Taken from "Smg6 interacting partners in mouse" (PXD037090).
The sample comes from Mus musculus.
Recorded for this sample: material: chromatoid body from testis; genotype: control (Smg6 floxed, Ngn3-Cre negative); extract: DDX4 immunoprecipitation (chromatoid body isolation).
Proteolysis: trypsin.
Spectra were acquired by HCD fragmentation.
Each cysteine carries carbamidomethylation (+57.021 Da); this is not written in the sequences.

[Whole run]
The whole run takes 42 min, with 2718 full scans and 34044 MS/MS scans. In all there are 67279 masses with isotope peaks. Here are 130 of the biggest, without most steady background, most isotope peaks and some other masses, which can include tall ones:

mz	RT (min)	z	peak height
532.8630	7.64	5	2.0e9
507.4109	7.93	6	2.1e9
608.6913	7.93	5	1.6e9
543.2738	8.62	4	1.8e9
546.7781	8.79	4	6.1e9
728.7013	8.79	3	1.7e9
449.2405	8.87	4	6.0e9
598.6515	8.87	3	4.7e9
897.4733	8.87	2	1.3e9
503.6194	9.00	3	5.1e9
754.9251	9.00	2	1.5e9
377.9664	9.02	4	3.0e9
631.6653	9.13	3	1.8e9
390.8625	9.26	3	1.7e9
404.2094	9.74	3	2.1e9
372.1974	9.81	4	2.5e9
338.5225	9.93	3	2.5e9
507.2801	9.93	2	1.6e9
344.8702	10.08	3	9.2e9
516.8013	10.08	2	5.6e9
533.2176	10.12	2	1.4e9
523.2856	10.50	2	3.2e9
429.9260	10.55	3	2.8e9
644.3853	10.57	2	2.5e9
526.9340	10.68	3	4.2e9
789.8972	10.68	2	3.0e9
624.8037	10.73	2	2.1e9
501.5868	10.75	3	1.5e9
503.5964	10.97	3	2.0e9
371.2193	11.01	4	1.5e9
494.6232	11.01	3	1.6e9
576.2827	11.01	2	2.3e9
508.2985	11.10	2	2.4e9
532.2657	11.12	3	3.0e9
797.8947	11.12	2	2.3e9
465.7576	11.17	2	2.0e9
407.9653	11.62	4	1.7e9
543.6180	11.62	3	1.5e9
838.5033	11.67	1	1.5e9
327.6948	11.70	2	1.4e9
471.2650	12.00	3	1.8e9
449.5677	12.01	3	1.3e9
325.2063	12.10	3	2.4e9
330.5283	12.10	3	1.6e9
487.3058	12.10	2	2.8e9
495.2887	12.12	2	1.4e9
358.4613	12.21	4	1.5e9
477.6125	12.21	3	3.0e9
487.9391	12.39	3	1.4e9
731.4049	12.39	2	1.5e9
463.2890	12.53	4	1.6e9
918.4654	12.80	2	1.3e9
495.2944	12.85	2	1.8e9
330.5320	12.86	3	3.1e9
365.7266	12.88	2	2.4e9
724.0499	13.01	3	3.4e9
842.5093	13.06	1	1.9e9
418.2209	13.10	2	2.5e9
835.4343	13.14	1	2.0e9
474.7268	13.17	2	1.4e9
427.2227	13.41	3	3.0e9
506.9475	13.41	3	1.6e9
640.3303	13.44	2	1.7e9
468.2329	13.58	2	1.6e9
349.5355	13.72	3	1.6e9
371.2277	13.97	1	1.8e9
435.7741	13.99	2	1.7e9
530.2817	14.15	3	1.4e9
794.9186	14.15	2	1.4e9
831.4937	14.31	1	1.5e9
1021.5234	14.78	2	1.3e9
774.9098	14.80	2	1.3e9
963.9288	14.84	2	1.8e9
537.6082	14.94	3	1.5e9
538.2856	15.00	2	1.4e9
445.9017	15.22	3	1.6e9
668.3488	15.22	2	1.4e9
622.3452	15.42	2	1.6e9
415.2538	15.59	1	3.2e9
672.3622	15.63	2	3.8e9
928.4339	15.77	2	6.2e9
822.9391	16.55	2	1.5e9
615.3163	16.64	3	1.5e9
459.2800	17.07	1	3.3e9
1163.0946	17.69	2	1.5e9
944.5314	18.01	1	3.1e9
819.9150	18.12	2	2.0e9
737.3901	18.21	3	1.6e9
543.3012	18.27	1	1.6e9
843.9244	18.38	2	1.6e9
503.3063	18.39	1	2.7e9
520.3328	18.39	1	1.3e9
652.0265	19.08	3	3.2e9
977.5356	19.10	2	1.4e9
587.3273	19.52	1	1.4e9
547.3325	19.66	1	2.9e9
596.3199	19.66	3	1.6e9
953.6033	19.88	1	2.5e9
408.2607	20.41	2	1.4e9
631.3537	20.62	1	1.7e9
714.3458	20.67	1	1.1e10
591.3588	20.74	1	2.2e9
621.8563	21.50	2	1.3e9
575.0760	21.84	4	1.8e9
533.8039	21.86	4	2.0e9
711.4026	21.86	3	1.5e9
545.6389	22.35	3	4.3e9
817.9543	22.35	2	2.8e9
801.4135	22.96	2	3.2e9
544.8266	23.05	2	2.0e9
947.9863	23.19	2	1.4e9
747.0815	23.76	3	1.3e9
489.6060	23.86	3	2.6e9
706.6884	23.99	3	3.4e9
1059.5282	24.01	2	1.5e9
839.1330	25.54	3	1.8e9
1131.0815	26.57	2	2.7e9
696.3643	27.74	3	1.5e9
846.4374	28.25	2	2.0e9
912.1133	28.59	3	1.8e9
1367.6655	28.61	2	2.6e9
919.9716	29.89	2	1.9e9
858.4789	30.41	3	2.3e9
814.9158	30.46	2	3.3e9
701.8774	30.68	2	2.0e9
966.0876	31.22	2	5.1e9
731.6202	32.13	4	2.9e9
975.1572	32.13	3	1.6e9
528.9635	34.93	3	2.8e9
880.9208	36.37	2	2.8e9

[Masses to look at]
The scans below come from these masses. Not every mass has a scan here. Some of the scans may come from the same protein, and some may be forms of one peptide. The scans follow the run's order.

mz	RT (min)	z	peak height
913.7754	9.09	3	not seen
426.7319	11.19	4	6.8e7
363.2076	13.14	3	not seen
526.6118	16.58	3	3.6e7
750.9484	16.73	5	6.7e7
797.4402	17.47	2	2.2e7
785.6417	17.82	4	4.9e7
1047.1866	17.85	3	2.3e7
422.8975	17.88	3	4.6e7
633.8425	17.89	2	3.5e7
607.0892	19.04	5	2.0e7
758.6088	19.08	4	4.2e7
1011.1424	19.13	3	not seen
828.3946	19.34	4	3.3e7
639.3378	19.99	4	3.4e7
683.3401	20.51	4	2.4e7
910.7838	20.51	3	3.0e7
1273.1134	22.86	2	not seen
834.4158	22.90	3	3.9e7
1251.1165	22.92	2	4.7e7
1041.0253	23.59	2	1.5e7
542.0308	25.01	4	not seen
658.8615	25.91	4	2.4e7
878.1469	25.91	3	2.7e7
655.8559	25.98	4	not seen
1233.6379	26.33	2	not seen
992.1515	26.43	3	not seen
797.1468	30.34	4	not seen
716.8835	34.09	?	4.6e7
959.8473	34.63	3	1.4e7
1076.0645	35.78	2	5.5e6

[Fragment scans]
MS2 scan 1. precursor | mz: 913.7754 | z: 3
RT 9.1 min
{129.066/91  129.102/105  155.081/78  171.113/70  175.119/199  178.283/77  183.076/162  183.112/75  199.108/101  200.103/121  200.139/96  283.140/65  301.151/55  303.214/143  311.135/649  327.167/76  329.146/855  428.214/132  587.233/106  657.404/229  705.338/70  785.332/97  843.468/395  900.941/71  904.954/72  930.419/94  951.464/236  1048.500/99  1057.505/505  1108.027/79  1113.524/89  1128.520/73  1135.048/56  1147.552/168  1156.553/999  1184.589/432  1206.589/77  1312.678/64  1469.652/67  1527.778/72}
Possible identities: {"EAQVPTPDTGTDQSKPEN(+0.98)GEPKEKR": "very strong, 98%"}
Interpreted peaks: 171.113 internal-PT-CO | 175.119 y1 | 183.076 b2-H2O | 199.108 internal-PT | 200.103 internal-AQ | 301.151 a3 | 303.214 y2 | 311.135 b3-H2O | 329.146 b3 | 428.214 b4 | 587.233 internal-PDTGTD | 657.404 y5 | 843.468 y7 | 900.941 y16^2 | 951.464 y17^2 | 1048.500 y19-H2O^2 | 1057.505 y19^2 | 1108.027 y20^2 | 1147.552 y21-H2O^2 | 1156.553 y21^2 | 1184.589 y10 | 1312.678 y11 | 1527.778 y13

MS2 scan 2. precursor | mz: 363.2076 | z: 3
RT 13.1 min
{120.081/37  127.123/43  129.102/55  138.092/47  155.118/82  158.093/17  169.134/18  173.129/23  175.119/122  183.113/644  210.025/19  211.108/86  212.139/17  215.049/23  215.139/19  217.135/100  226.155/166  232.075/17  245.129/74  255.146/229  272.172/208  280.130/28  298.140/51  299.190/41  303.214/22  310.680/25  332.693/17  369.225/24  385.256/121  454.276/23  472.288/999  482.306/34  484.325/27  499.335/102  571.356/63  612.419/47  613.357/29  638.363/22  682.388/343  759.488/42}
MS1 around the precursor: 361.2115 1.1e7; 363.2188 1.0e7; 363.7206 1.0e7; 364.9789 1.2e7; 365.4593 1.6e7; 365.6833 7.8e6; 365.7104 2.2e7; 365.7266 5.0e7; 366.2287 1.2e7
Possible identities: {"ACPFLPVKR": "strong, 90%"}
Interpreted peaks: 120.081 imm F | 158.093 y1-NH3 | 175.119 y1 | 232.075 b2 | 303.214 y2 | 385.256 y3-NH3 | 482.306 y4-NH3 | 499.335 y4 | 612.419 y5 | 759.488 y6

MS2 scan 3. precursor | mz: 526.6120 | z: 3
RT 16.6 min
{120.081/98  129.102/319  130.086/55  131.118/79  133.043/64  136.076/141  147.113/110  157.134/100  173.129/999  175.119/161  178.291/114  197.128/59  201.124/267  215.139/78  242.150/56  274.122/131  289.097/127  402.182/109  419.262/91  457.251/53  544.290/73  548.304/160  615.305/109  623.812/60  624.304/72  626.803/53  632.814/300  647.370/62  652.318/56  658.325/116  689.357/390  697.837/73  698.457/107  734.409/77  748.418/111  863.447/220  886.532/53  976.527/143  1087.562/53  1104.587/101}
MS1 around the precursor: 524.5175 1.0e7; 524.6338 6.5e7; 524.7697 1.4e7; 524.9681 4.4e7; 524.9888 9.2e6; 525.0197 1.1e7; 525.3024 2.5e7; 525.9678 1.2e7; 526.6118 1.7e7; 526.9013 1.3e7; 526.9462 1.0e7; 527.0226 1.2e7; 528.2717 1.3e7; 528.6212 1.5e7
Possible identities: {"SIICQIDTVEGSKK": "very strong, 99%"}
Interpreted peaks: 129.102 y1-H2O | 130.086 y1-NH3 | 133.043 imm C(cam) | 147.113 y1 | 173.129 a2 | 201.124 b2 | 242.150 internal-QI | 274.122 internal-IC | 289.097 internal-CQ | 402.182 internal-ICQ | 419.262 y4 | 544.290 y10-NH3^2 | 548.304 y5 | 623.812 y11-H2O^2 | 624.304 y11-NH3^2 | 632.814 y11^2 | 647.370 y6 | 689.357 y12^2 | 748.418 y7 | 863.447 y8 | 976.527 y9 | 1087.562 y10-NH3 | 1104.587 y10

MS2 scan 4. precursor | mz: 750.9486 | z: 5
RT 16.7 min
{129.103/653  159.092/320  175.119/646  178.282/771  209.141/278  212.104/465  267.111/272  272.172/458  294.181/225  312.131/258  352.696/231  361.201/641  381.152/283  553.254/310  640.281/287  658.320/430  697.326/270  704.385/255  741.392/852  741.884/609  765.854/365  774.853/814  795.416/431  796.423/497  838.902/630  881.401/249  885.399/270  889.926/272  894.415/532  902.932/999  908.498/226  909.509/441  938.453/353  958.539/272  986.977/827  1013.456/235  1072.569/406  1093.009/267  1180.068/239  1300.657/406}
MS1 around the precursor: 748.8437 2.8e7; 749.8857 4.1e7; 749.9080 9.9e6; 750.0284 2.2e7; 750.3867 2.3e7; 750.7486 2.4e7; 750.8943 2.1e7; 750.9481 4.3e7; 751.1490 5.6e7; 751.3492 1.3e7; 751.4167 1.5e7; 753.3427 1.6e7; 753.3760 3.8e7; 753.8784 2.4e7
Possible identities: {"SSHSICNVQHELSSPNPAQKESREENWQEWR via the M+1 peak": "moderate, 75%", "SSHSICNVQHELSSPN(+0.98)PAQKESREENWQEWR": "very weak, 10%"}
Deamidation and a 13C precursor both add about 1 Da.
Interpreted peaks for the leading candidate: 159.092 imm W | 175.119 y1 | 212.104 internal-PN | 267.111 internal-HE | 312.131 b3 | 361.201 y2 | 381.152 b4-H2O | 640.281 b11^2 | 658.320 y15^3 | 765.854 y11-H2O^2 | 774.853 y11^2 | 838.902 y12^2 | 885.399 b8 | 894.415 y13-NH3^2 | 902.932 y13^2 | 938.453 y14^2 | 986.977 y15^2 | 1013.456 b9 | 1093.009 b20-NH3^2

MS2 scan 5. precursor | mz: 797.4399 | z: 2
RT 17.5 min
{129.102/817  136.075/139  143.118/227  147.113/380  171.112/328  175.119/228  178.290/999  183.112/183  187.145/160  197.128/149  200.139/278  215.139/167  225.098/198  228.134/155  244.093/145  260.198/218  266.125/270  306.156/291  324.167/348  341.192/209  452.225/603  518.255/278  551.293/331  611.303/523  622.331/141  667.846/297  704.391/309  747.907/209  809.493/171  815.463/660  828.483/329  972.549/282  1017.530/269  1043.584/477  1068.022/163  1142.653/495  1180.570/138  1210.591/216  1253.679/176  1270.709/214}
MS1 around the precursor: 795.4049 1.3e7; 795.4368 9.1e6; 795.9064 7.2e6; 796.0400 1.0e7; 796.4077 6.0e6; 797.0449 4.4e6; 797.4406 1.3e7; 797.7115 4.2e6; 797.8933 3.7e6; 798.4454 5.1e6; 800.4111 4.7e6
Possible identities: {"VSHQVAYGLHELLK": "very strong, 99%"}
Interpreted peaks: 129.102 y1-H2O | 136.075 imm Y | 143.118 internal-VA-CO | 147.113 y1 | 171.112 internal-VA | 200.139 internal-QV-CO | 225.098 internal-SH | 228.134 internal-QV | 260.198 y2 | 266.125 internal-HQ | 306.156 b3-H2O | 324.167 b3 | 452.225 b4 | 551.293 b5 | 611.303 b11^2 | 622.331 b6 | 667.846 b12^2 | 704.391 y12^2 | 747.907 y13^2 | 809.493 y7 | 972.549 y8 | 1043.584 y9 | 1142.653 y10 | 1253.679 y11-NH3 | 1270.709 y11

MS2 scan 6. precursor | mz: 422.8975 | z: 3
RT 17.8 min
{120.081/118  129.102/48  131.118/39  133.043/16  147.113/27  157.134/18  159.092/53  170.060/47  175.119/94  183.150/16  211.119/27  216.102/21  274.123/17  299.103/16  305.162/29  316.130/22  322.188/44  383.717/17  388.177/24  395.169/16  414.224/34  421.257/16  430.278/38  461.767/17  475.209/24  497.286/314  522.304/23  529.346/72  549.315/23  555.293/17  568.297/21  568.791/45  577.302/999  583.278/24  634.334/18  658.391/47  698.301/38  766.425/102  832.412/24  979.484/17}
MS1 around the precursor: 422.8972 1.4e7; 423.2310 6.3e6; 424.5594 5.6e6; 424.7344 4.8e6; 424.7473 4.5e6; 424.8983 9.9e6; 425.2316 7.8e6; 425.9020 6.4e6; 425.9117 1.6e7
Possible identities: {"ICARPFTVFR": "very strong, 99%"}
Interpreted peaks: 120.081 imm F | 133.043 imm C(cam) | 175.119 y1 | 274.123 b2 | 305.162 y2-NH3 | 322.188 y2 | 383.717 y6^2 | 388.177 internal-CAR | 421.257 y3 | 461.767 y7^2 | 497.286 y8^2 | 522.304 y4 | 568.297 y9-H2O^2 | 568.791 y9-NH3^2 | 577.302 y9^2 | 766.425 y6

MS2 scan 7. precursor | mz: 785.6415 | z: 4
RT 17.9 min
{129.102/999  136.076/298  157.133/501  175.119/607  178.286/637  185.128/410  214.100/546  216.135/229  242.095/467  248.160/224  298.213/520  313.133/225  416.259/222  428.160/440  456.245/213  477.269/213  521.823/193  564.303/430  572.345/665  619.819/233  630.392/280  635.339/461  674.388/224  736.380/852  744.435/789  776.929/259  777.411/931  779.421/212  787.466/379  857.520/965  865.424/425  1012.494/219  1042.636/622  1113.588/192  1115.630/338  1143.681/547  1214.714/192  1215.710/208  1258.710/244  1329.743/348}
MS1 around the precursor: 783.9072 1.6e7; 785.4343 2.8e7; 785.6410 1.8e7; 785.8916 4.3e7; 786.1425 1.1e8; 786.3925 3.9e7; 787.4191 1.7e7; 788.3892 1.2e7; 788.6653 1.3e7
Possible identities: {"ALLLSKLEYEEHKQDYENAETASTQTK": "strong, 90%"}
Interpreted peaks: 129.102 y1-H2O | 136.076 imm Y | 157.133 a2 | 185.128 b2 | 248.160 y2 | 298.213 b3 | 477.269 y4 | 564.303 y5 | 635.339 y6 | 736.380 y7 | 865.424 y8

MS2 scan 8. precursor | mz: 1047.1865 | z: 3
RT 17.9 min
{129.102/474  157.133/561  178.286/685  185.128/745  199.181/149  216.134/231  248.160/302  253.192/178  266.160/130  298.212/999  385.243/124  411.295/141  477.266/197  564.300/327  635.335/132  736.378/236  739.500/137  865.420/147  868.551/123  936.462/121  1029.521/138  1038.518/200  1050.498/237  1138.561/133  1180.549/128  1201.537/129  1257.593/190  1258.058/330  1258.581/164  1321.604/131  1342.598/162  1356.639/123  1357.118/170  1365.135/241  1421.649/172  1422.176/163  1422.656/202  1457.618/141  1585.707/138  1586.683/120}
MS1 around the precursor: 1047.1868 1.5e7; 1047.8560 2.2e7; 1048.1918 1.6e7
The same neutral mass as scan 7, at another charge and at about the same time. The peaks in common include scan 7's b2, b3, y2, y4, y5, y6, y7 and y8.
Possible identities: {"ALLLSKLEYEEHKQDYENAETASTQTK": "very strong, 99%"}
Interpreted peaks: 129.102 y1-H2O | 157.133 a2 | 185.128 b2 | 216.134 internal-SK | 248.160 y2 | 266.160 internal-HK | 298.212 b3 | 411.295 b4 | 477.266 y4 | 564.300 y5 | 635.335 y6 | 736.378 y7 | 739.500 b7 | 865.420 y8 | 868.551 b8 | 936.462 y9 | 1050.498 y10 | 1321.604 y22^2 | 1342.598 y12 | 1356.639 y23-NH3^2 | 1365.135 y23^2 | 1421.649 y24^2 | 1457.618 y13 | 1585.707 y14

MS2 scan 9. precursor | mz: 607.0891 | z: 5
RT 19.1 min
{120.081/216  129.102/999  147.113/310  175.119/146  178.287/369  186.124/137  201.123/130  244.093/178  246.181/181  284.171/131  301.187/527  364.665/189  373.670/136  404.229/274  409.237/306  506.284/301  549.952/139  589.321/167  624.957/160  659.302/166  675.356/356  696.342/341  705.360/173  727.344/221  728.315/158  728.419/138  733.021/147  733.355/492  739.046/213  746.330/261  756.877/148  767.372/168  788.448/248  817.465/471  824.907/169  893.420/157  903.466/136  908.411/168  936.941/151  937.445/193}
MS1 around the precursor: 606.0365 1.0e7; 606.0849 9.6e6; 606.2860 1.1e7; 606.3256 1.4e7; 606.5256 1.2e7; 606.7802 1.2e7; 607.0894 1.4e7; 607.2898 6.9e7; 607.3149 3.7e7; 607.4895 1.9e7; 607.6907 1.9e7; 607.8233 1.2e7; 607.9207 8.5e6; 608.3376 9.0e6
Possible identities: {"KAEESNSAQTLSHDGGFFNRLEDDVHK": "strong, 90%"}
Interpreted peaks: 120.081 imm F | 129.102 y1-H2O | 147.113 y1 | 284.171 y2 | 301.187 a3 | 364.665 b7-H2O^2 | 373.670 b7^2 | 624.957 y16^3 | 659.302 b6 | 696.342 y18^3 | 728.315 b7-H2O | 746.330 b7 | 767.372 y13^2 | 893.420 y15^2 | 936.941 y16^2 | 937.445 y16^2 M+1

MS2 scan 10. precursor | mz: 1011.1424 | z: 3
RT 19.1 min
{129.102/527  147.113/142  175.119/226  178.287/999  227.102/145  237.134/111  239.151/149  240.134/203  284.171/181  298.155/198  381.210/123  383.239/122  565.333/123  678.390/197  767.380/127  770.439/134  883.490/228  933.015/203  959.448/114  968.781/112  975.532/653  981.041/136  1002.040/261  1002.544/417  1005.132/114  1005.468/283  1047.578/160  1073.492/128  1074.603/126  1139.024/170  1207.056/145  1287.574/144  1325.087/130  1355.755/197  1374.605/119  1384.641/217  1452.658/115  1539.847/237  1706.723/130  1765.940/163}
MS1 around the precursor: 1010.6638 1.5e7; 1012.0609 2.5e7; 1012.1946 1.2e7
Same neutral mass as scan 9, in a different charge state and at about the same time. Recurring here: that scan's y1, y2 and y13^2.
Possible identities: {"KAEESNSAQTLSHDGGFFNRLEDDVHK": "weak, 60%", "another sequence or form": "weak, 40%"}
Interpreted peaks: 129.102 y1-H2O | 147.113 y1 | 284.171 y2 | 383.239 y3 | 767.380 y13^2 | 1005.132 precursor-H2O^3 | 1005.468 precursor-NH3^3 | 1325.087 b24^2 | 1374.605 b25^2

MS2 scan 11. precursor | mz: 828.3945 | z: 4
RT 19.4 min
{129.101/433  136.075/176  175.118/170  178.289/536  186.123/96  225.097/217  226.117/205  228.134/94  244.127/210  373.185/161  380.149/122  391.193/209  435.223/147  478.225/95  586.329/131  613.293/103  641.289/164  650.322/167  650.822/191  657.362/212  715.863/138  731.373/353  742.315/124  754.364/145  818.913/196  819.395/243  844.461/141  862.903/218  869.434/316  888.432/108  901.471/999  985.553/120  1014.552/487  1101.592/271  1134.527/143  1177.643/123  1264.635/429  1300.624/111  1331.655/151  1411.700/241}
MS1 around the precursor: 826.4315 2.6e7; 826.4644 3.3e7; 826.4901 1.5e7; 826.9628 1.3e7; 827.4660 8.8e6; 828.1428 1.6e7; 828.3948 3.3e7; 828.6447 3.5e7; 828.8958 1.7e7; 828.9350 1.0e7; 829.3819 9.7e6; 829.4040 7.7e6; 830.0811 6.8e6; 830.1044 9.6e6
Possible identities: unknown

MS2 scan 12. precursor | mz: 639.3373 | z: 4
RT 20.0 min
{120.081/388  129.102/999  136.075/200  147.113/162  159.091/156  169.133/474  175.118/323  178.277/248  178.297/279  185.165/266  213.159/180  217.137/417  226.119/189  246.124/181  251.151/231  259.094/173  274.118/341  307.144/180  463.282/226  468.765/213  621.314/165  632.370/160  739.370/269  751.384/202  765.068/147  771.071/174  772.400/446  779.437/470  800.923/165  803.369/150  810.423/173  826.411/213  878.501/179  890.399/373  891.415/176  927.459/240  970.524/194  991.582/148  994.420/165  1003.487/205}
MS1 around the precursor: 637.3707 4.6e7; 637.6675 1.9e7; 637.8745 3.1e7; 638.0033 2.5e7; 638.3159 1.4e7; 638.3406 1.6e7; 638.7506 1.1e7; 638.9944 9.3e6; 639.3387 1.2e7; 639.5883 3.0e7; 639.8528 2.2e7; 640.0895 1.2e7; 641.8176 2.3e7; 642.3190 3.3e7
Possible identities: no peptide assigned

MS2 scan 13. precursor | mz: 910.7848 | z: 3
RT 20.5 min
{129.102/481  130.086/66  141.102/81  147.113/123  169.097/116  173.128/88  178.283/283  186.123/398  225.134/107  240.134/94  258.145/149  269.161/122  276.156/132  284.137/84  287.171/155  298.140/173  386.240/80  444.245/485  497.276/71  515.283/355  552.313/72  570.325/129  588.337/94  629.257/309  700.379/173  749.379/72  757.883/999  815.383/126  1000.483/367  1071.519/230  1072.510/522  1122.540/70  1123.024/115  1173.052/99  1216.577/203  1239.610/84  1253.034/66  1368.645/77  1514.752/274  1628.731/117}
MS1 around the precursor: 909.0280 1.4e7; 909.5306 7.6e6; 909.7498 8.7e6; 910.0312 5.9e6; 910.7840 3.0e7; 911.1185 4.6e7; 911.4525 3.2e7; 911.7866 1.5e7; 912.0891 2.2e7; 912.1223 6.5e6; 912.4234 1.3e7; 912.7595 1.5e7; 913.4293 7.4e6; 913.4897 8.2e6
Possible identities: {"GKTVTTPWTEDPRLFADQGDAPAEK": "strong, 90%"}
Interpreted peaks: 129.102 y1-H2O | 130.086 y1-NH3 | 147.113 y1 | 169.097 b2-NH3 | 186.123 b2 | 240.134 internal-APA | 258.145 y5^2 | 269.161 b3-H2O | 276.156 y2 | 284.137 internal-PW | 287.171 b3 | 298.140 internal-PAE | 386.240 b4 | 444.245 y4 | 497.276 y5-H2O | 515.283 y5 | 570.325 b6-H2O | 588.337 b6 | 629.257 internal-PWTED | 700.379 internal-PRLFAD | 749.379 y14-NH3^2 | 757.883 y14^2 | 815.383 y8 | 1122.540 y20^2 | 1173.052 y21^2 | 1216.577 b11 | 1514.752 y14

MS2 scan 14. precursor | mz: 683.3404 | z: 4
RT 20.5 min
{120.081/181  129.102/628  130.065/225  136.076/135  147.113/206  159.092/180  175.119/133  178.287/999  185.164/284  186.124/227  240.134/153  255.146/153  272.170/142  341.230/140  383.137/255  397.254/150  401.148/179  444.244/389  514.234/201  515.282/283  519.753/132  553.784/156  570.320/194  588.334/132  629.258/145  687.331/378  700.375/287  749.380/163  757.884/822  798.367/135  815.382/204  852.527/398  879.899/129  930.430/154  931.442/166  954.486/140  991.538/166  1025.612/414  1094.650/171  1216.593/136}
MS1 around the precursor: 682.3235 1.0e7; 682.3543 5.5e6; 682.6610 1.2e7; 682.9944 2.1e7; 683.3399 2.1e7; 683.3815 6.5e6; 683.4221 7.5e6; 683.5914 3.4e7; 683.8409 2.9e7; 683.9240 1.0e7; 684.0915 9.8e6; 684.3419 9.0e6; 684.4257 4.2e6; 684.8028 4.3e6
The same neutral mass as scan 13, in a different charge state and at about the same time. Shared peaks include that scan's b2, b6, b11, y1, y4, y5, y8 and y14^2.
Possible identities: {"GKTVTTPWTEDPRLFADQGDAPAEK": "strong, 90%"}
Interpreted peaks: 120.081 imm F | 129.102 y1-H2O | 147.113 y1 | 159.092 imm W | 186.124 b2 | 240.134 internal-APA | 444.244 y4 | 515.282 y5 | 570.320 b6-H2O | 588.334 b6 | 629.258 internal-PWTED | 687.331 y7 | 700.375 internal-PRLFAD | 749.380 y14-NH3^2 | 757.884 y14^2 | 798.367 y8-NH3 | 815.382 y8 | 930.430 y9 | 1216.593 b11

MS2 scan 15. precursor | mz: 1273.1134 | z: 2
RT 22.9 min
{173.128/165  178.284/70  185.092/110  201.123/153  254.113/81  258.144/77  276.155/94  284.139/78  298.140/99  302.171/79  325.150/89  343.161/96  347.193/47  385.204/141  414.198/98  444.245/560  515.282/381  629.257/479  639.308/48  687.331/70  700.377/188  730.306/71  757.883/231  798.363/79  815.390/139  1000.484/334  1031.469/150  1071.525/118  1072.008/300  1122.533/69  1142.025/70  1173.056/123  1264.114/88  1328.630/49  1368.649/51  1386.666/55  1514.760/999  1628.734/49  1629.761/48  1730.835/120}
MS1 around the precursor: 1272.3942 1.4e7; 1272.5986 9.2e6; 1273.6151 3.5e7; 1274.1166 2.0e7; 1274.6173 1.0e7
Relative to scan 14, the neutral mass is about 185.12 Da lighter. Recurring here: that scan's y4, y5, y7, y8 and y14^2. Shifted by that mass: that scan's b11 to 1031.469 (b9 here).
Possible identities: {"TVTTPWTEDPRLFADQGDAPAEK": "very strong, 99%"}
Interpreted peaks: 173.128 a2 | 201.123 b2 | 258.144 y2-H2O | 276.155 y2 | 284.139 internal-PW | 298.140 internal-PAE | 302.171 b3 | 347.193 y3 | 385.204 b4-H2O | 444.245 y4 | 515.282 y5 | 629.257 internal-PWTED | 687.331 y7 | 700.377 internal-PRLFAD | 757.883 y14^2 | 798.363 y8-NH3 | 815.390 y8 | 1031.469 b9 | 1072.008 y19^2 | 1122.533 y20^2 | 1173.056 y21^2 | 1264.114 precursor-H2O^2 | 1514.760 y14 | 1730.835 b15

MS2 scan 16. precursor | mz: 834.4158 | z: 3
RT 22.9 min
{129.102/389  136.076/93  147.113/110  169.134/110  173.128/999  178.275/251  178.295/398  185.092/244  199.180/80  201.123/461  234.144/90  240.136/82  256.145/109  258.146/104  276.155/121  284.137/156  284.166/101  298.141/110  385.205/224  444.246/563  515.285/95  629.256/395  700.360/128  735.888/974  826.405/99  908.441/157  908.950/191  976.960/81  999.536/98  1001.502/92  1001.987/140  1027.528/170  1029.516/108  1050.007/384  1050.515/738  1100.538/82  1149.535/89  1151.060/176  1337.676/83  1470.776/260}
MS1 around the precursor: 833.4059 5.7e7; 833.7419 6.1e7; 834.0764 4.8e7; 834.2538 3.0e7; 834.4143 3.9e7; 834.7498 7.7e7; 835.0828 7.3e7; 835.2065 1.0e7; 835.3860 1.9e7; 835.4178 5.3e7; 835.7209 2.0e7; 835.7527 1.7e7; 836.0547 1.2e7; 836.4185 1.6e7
Possible identities: {"TVTTPWTEDPRLFADQGAAPAEK": "strong, 90%"}
Interpreted peaks: 129.102 y1-H2O | 147.113 y1 | 173.128 a2 | 201.123 b2 | 240.136 internal-AAP | 256.145 internal-PW-CO | 258.146 y5^2 | 276.155 y2 | 284.137 internal-PW | 284.166 b3-H2O | 298.141 internal-PAE | 385.205 b4-H2O | 444.246 y4 | 515.285 y5 | 629.256 internal-PWTED | 735.888 y14^2 | 908.441 y17^2 | 908.950 y17^2 M+1 | 1001.502 y18^2 | 1029.516 b19^2 | 1050.007 y19^2 | 1050.515 y19^2 M+1 | 1100.538 y20^2 | 1151.060 y21^2 | 1470.776 y14

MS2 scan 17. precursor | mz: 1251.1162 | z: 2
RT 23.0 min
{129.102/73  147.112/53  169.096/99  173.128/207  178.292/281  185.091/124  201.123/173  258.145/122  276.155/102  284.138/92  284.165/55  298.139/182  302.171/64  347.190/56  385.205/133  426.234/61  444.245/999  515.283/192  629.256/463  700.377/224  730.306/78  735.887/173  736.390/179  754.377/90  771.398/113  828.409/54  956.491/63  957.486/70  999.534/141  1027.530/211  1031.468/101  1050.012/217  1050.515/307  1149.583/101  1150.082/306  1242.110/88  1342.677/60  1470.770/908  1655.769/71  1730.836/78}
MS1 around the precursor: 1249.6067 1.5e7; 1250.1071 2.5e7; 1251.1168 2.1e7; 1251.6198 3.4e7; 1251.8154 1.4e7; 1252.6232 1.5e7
Same neutral mass as scan 16, at another charge and at about the same time. The peaks in common include scan 16's b2, y1, y2, y4, y5, y14, y14^2 and y19^2.
Possible identities: {"TVTTPWTEDPRLFADQGAAPAEK": "strong, 90%"}
Interpreted peaks: 129.102 y1-H2O | 147.112 y1 | 169.096 internal-AP | 173.128 a2 | 201.123 b2 | 258.145 y2-H2O | 276.155 y2 | 284.138 internal-PW | 298.139 internal-PAE | 302.171 b3 | 347.190 y3 | 385.205 b4-H2O | 426.234 y4-H2O | 444.245 y4 | 515.283 y5 | 629.256 internal-PWTED | 700.377 internal-PRLFAD | 735.887 y14^2 | 736.390 y14^2 M+1 | 754.377 y8-NH3 | 771.398 y8 | 1031.468 b9 | 1050.012 y19^2 | 1050.515 y19^2 M+1 | 1242.110 precursor-H2O^2 | 1470.770 y14 | 1730.836 b15

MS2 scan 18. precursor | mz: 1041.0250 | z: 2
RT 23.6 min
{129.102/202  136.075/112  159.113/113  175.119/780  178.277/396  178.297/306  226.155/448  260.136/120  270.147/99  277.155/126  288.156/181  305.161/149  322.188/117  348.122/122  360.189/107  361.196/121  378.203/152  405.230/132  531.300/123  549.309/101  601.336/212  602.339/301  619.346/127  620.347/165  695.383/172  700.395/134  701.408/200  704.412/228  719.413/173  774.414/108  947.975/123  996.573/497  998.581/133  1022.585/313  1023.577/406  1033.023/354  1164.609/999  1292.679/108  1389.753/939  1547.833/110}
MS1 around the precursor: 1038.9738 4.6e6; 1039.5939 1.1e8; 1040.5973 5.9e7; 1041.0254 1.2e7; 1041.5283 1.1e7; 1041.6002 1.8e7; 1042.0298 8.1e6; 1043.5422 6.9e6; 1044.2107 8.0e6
Possible identities: {"SVTMDSAPKPFTDVSIVMR": "very strong, 99%"}
Interpreted peaks: 159.113 a2 | 175.119 y1 | 226.155 internal-PK | 270.147 b3-H2O | 288.156 b3 | 348.122 internal-TMD | 405.230 y3 | 695.383 y12^2 | 704.412 y6 | 774.414 y14^2 | 947.975 y17^2 | 1164.609 y10 | 1389.753 y12 | 1547.833 y14

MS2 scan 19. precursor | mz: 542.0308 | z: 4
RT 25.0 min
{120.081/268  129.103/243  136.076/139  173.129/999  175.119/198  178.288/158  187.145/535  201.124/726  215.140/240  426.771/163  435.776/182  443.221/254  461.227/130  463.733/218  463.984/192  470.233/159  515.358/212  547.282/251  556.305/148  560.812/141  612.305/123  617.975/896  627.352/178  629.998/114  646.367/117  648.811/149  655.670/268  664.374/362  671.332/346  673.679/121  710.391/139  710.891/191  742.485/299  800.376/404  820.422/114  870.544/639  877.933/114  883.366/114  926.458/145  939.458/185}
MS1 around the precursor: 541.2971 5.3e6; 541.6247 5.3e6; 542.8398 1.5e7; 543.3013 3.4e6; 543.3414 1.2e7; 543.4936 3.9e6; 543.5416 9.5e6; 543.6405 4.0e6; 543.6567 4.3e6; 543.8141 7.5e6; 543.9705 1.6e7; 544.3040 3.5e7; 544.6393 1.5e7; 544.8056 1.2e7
Possible identities: {"SLLPDVRPSEASLEDIMHR": "very strong, 99%"}
Interpreted peaks: 173.129 a2 | 175.119 y1 | 201.124 b2 | 443.221 y3 | 463.733 y16^4 | 463.984 y16^4 M+1 | 547.282 y14^3 | 556.305 y4 | 617.975 y16^3 | 655.670 y17^3 | 671.332 y5 | 800.376 y6 | 820.422 y14^2 | 877.933 y15^2 | 926.458 y16^2

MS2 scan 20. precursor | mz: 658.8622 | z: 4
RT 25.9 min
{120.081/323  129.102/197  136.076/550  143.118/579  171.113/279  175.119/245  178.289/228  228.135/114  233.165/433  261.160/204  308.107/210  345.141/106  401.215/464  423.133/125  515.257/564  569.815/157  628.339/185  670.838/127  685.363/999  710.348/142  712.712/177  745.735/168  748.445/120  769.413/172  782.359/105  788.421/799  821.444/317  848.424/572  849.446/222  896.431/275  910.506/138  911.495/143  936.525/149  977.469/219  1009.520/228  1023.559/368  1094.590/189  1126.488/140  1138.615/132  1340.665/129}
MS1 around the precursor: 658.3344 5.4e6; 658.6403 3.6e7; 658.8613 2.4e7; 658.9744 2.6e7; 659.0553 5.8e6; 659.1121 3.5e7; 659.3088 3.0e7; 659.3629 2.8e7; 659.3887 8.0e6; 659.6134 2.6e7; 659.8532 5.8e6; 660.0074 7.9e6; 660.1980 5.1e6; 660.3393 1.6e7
Possible identities: {"GLVGAVTRPTGGIIDMASSTFQGIKR": "strong, 90%"}
Interpreted peaks: 120.081 imm F | 143.118 a2 | 171.113 b2 | 175.119 y1 | 228.135 internal-VGA | 670.838 y12^2 | 712.712 y20^3 | 745.735 y21^3 | 748.445 y6 | 769.413 y22^3 | 788.421 y23^3 | 821.444 y24^3 | 936.525 y8 | 1009.520 y19-NH3^2 | 1023.559 y9 | 1094.590 y10 | 1340.665 y12

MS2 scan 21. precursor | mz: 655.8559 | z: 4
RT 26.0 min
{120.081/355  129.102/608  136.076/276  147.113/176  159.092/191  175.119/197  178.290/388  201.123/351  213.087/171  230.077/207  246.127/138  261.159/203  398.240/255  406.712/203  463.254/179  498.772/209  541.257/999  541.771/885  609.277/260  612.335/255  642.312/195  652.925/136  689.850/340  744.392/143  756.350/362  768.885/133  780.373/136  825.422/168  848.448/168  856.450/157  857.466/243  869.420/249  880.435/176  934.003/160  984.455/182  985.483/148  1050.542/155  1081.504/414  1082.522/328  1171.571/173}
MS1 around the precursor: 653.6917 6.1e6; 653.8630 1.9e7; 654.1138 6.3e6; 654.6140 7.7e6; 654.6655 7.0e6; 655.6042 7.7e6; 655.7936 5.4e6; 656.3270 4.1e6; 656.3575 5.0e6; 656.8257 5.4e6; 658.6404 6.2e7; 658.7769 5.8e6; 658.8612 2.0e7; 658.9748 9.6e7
Possible identities: {"SGRFGHLGLAINLITYDDRFNLK": "strong, 90%"}
Interpreted peaks: 120.081 imm F | 129.102 y1-H2O | 136.076 imm Y | 147.113 y1 | 261.159 y4^2 | 406.712 b8^2 | 463.254 b9^2 | 498.772 b10^2 | 612.335 b12^2 | 642.312 b6 | 825.422 b22^3 | 848.448 y14^2 | 857.466 b16^2 | 1050.542 b19^2 | 1171.571 y9

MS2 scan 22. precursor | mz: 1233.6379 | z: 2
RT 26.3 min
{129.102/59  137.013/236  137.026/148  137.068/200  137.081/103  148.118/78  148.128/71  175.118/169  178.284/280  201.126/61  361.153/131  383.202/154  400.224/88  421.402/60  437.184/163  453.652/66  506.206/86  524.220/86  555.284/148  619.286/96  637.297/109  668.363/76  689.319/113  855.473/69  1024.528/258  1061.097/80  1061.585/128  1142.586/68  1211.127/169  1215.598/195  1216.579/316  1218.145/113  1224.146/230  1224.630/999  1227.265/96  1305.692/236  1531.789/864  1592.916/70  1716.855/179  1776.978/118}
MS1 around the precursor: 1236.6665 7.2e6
Possible identities: {"SICYLLGQPEPLAPGTTLPAPDR": "strong, 90%"}
Interpreted peaks: 175.118 y1 | 201.126 b2 | 361.153 b3 | 437.184 internal-ICY | 506.206 b4-H2O | 524.220 b4 | 555.284 y5 | 619.286 b5-H2O | 637.297 b5 | 668.363 y6 | 1024.528 y10 | 1224.630 precursor-H2O^2 | 1305.692 y13 | 1531.789 y15 | 1716.855 y17

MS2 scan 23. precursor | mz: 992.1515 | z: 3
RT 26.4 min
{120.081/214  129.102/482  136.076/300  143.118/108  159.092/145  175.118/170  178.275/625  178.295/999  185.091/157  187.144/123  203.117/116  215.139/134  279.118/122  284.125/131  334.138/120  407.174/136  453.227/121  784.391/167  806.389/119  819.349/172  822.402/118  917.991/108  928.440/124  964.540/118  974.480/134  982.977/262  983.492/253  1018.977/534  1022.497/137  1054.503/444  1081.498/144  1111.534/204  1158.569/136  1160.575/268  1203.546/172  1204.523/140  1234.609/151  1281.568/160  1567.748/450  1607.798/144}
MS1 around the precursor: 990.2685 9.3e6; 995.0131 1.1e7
Possible identities: {"FMQTFVLAPEGSVPNKFYVHNDMFR": "strong, 90%"}
Interpreted peaks: 120.081 imm F | 136.076 imm Y | 175.118 y1 | 279.118 b2 | 284.125 internal-PEG | 407.174 b3 | 453.227 y3 | 784.391 y12^2 | 819.349 y6 | 1018.977 y17^2 | 1054.503 y18^2 | 1081.498 y8 | 1160.575 y20^2 | 1567.748 y12

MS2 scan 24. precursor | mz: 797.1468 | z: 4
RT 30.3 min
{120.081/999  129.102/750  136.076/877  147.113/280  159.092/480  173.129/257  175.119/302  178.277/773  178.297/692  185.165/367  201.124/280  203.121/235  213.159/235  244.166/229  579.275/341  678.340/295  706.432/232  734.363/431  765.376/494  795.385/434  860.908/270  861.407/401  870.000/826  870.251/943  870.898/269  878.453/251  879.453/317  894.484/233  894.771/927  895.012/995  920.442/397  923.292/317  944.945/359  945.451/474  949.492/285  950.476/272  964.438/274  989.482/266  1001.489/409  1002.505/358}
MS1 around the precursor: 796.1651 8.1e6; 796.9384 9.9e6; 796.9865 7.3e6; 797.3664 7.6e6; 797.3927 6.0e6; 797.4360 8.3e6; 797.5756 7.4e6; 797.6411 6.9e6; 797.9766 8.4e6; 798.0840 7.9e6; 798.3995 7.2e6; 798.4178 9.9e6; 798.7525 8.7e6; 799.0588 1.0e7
Possible identities: {"SRKDQAQFLADEEAMPALFSALSVSSTER via the M+1 peak": "strong, 90%"}
Interpreted peaks: 120.081 imm F | 175.119 y1 | 579.275 y5 | 678.340 y6 | 765.376 y7 | 795.385 b14^2 | 860.908 b15^2 | 861.407 b15^2 M+1 | 878.453 y8 | 879.453 y8 M+1 | 944.945 b17^2 | 945.451 b17^2 M+1 | 949.492 y9 | 1001.489 b18^2

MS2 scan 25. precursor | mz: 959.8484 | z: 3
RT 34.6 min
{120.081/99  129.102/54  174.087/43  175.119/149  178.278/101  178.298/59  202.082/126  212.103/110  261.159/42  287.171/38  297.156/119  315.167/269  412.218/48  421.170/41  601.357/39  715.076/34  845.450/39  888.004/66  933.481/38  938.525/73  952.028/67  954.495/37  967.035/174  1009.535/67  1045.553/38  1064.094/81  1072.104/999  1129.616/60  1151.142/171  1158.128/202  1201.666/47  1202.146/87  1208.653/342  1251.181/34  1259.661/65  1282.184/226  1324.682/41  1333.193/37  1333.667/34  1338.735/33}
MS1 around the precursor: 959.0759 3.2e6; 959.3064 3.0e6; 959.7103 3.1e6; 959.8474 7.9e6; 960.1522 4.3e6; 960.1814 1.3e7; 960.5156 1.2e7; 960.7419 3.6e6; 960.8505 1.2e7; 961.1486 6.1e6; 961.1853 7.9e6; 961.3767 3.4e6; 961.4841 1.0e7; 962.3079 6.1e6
Possible identities: {"NSLFTGDPLGTGQFSFQRPLLVLVDR": "strong, 90%"}
Interpreted peaks: 120.081 imm F | 174.087 a2 | 175.119 y1 | 202.082 b2 | 261.159 internal-LF | 287.171 a3 | 297.156 b3-H2O | 315.167 b3 | 421.170 internal-FTGD | 888.004 y15^2 | 938.525 y16^2 | 967.035 y17^2 | 1072.104 y19^2 | 1129.616 y20^2 | 1158.128 y21^2 | 1208.653 y22^2 | 1282.184 y23^2 | 1338.735 y24^2

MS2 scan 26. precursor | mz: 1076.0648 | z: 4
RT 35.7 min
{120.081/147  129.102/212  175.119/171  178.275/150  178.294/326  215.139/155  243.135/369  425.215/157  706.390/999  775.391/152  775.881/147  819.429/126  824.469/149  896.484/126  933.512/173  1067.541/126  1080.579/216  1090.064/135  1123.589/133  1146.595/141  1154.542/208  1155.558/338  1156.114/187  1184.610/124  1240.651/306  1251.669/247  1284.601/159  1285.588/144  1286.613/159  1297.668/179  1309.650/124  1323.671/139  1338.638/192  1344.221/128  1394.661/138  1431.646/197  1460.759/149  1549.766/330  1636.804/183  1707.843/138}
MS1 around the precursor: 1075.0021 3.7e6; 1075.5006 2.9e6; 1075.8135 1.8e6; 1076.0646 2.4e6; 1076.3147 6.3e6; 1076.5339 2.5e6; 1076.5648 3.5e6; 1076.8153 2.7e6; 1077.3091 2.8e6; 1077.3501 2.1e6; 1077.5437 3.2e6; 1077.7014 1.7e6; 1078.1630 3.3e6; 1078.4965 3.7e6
Possible identities: {"SPVQIKNHFSIPISVFEGDTLLGIASPENEFNIPLASYR via the M+1 peak": "strong, 90%"}
Interpreted peaks: 120.081 imm F | 175.119 y1 | 215.139 internal-TL | 425.215 y3 | 706.390 y6 | 775.391 y13^2 | 824.469 b15^2 | 933.512 y8 | 1080.579 y9 | 1090.064 b20-H2O^2 | 1146.595 b21-H2O^2 | 1240.651 b23^2 | 1251.669 b11 | 1323.671 y11 | 1549.766 y13 | 1636.804 y14 | 1707.843 y15

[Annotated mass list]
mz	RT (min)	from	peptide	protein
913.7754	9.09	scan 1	EAQVPTPDTGTDQSKPEN(+0.98)GEPKEKR	Scml2
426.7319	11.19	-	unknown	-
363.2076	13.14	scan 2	ACPFLPVKR	Vps13a
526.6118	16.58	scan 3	SIICQIDTVEGSKK	Vps13a
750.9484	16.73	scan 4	SSHSICNVQHELSSPNPAQKESREENWQEWR via the M+1 peak (uncertain)	Gkap1
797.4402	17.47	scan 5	VSHQVAYGLHELLK	Gbf1
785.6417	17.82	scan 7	ALLLSKLEYEEHKQDYENAETASTQTK	Gkap1
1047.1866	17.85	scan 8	ALLLSKLEYEEHKQDYENAETASTQTK	Gkap1
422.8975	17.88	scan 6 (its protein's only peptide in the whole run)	ICARPFTVFR	Rbm22 (rests on one peptide)
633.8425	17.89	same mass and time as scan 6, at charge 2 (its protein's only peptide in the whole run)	ICARPFTVFR	Rbm22 (rests on one peptide)
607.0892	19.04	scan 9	KAEESNSAQTLSHDGGFFNRLEDDVHK	Gkap1
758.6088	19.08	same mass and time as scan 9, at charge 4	KAEESNSAQTLSHDGGFFNRLEDDVHK	Gkap1
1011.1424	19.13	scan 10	KAEESNSAQTLSHDGGFFNRLEDDVHK (uncertain)	Gkap1, if the peptide is right
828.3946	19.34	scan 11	unknown	-
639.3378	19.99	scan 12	unknown	-
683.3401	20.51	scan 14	GKTVTTPWTEDPRLFADQGDAPAEK	Scml2
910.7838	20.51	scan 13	GKTVTTPWTEDPRLFADQGDAPAEK	Scml2
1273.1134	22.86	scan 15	TVTTPWTEDPRLFADQGDAPAEK	Scml2
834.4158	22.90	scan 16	TVTTPWTEDPRLFADQGAAPAEK	Scml2
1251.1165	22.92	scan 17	TVTTPWTEDPRLFADQGAAPAEK	Scml2
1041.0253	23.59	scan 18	SVTMDSAPKPFTDVSIVMR	Vps13a
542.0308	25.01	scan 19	SLLPDVRPSEASLEDIMHR	Vps13a
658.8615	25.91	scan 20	GLVGAVTRPTGGIIDMASSTFQGIKR	Vps13a
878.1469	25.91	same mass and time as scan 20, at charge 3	GLVGAVTRPTGGIIDMASSTFQGIKR	Vps13a
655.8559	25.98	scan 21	SGRFGHLGLAINLITYDDRFNLK	Ddx6
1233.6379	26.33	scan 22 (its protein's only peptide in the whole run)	SICYLLGQPEPLAPGTTLPAPDR	Rnf123 (rests on one peptide)
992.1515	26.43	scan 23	FMQTFVLAPEGSVPNKFYVHNDMFR	G3bp2
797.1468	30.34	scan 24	SRKDQAQFLADEEAMPALFSALSVSSTER via the M+1 peak	Scml2
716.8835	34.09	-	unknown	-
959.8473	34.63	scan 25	NSLFTGDPLGTGQFSFQRPLLVLVDR	Scfd1
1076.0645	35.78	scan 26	SPVQIKNHFSIPISVFEGDTLLGIASPENEFNIPLASYR via the M+1 peak	Vps13a

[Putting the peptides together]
- Scans 1, 13, 14, 15, 16, 17 and 24: 5 peptides of Scm polycomb group protein like 2 (Scml2, B1AVB5). These scans cover residues 361-385, 419-441, 591-619 and 851-875 of its 905 residues.
- Scans 2, 3, 18, 19, 20 and 26: 6 peptides of Intermembrane lipid transfer protein VPS13A (Vps13a, Q5H8C4). These scans cover residues 684-702, 1600-1608, 1969-1982, 1987-2025, 2665-2683 and 2993-3018 of its 3166 residues.
- Scans 4, 7, 8 and 9: 3 peptides of G kinase-anchoring protein 1 (Gkap1, Q9JMB0). These scans cover residues 85-115, 133-159 and 193-219 of its 366 residues. Scan 10 may belong here too.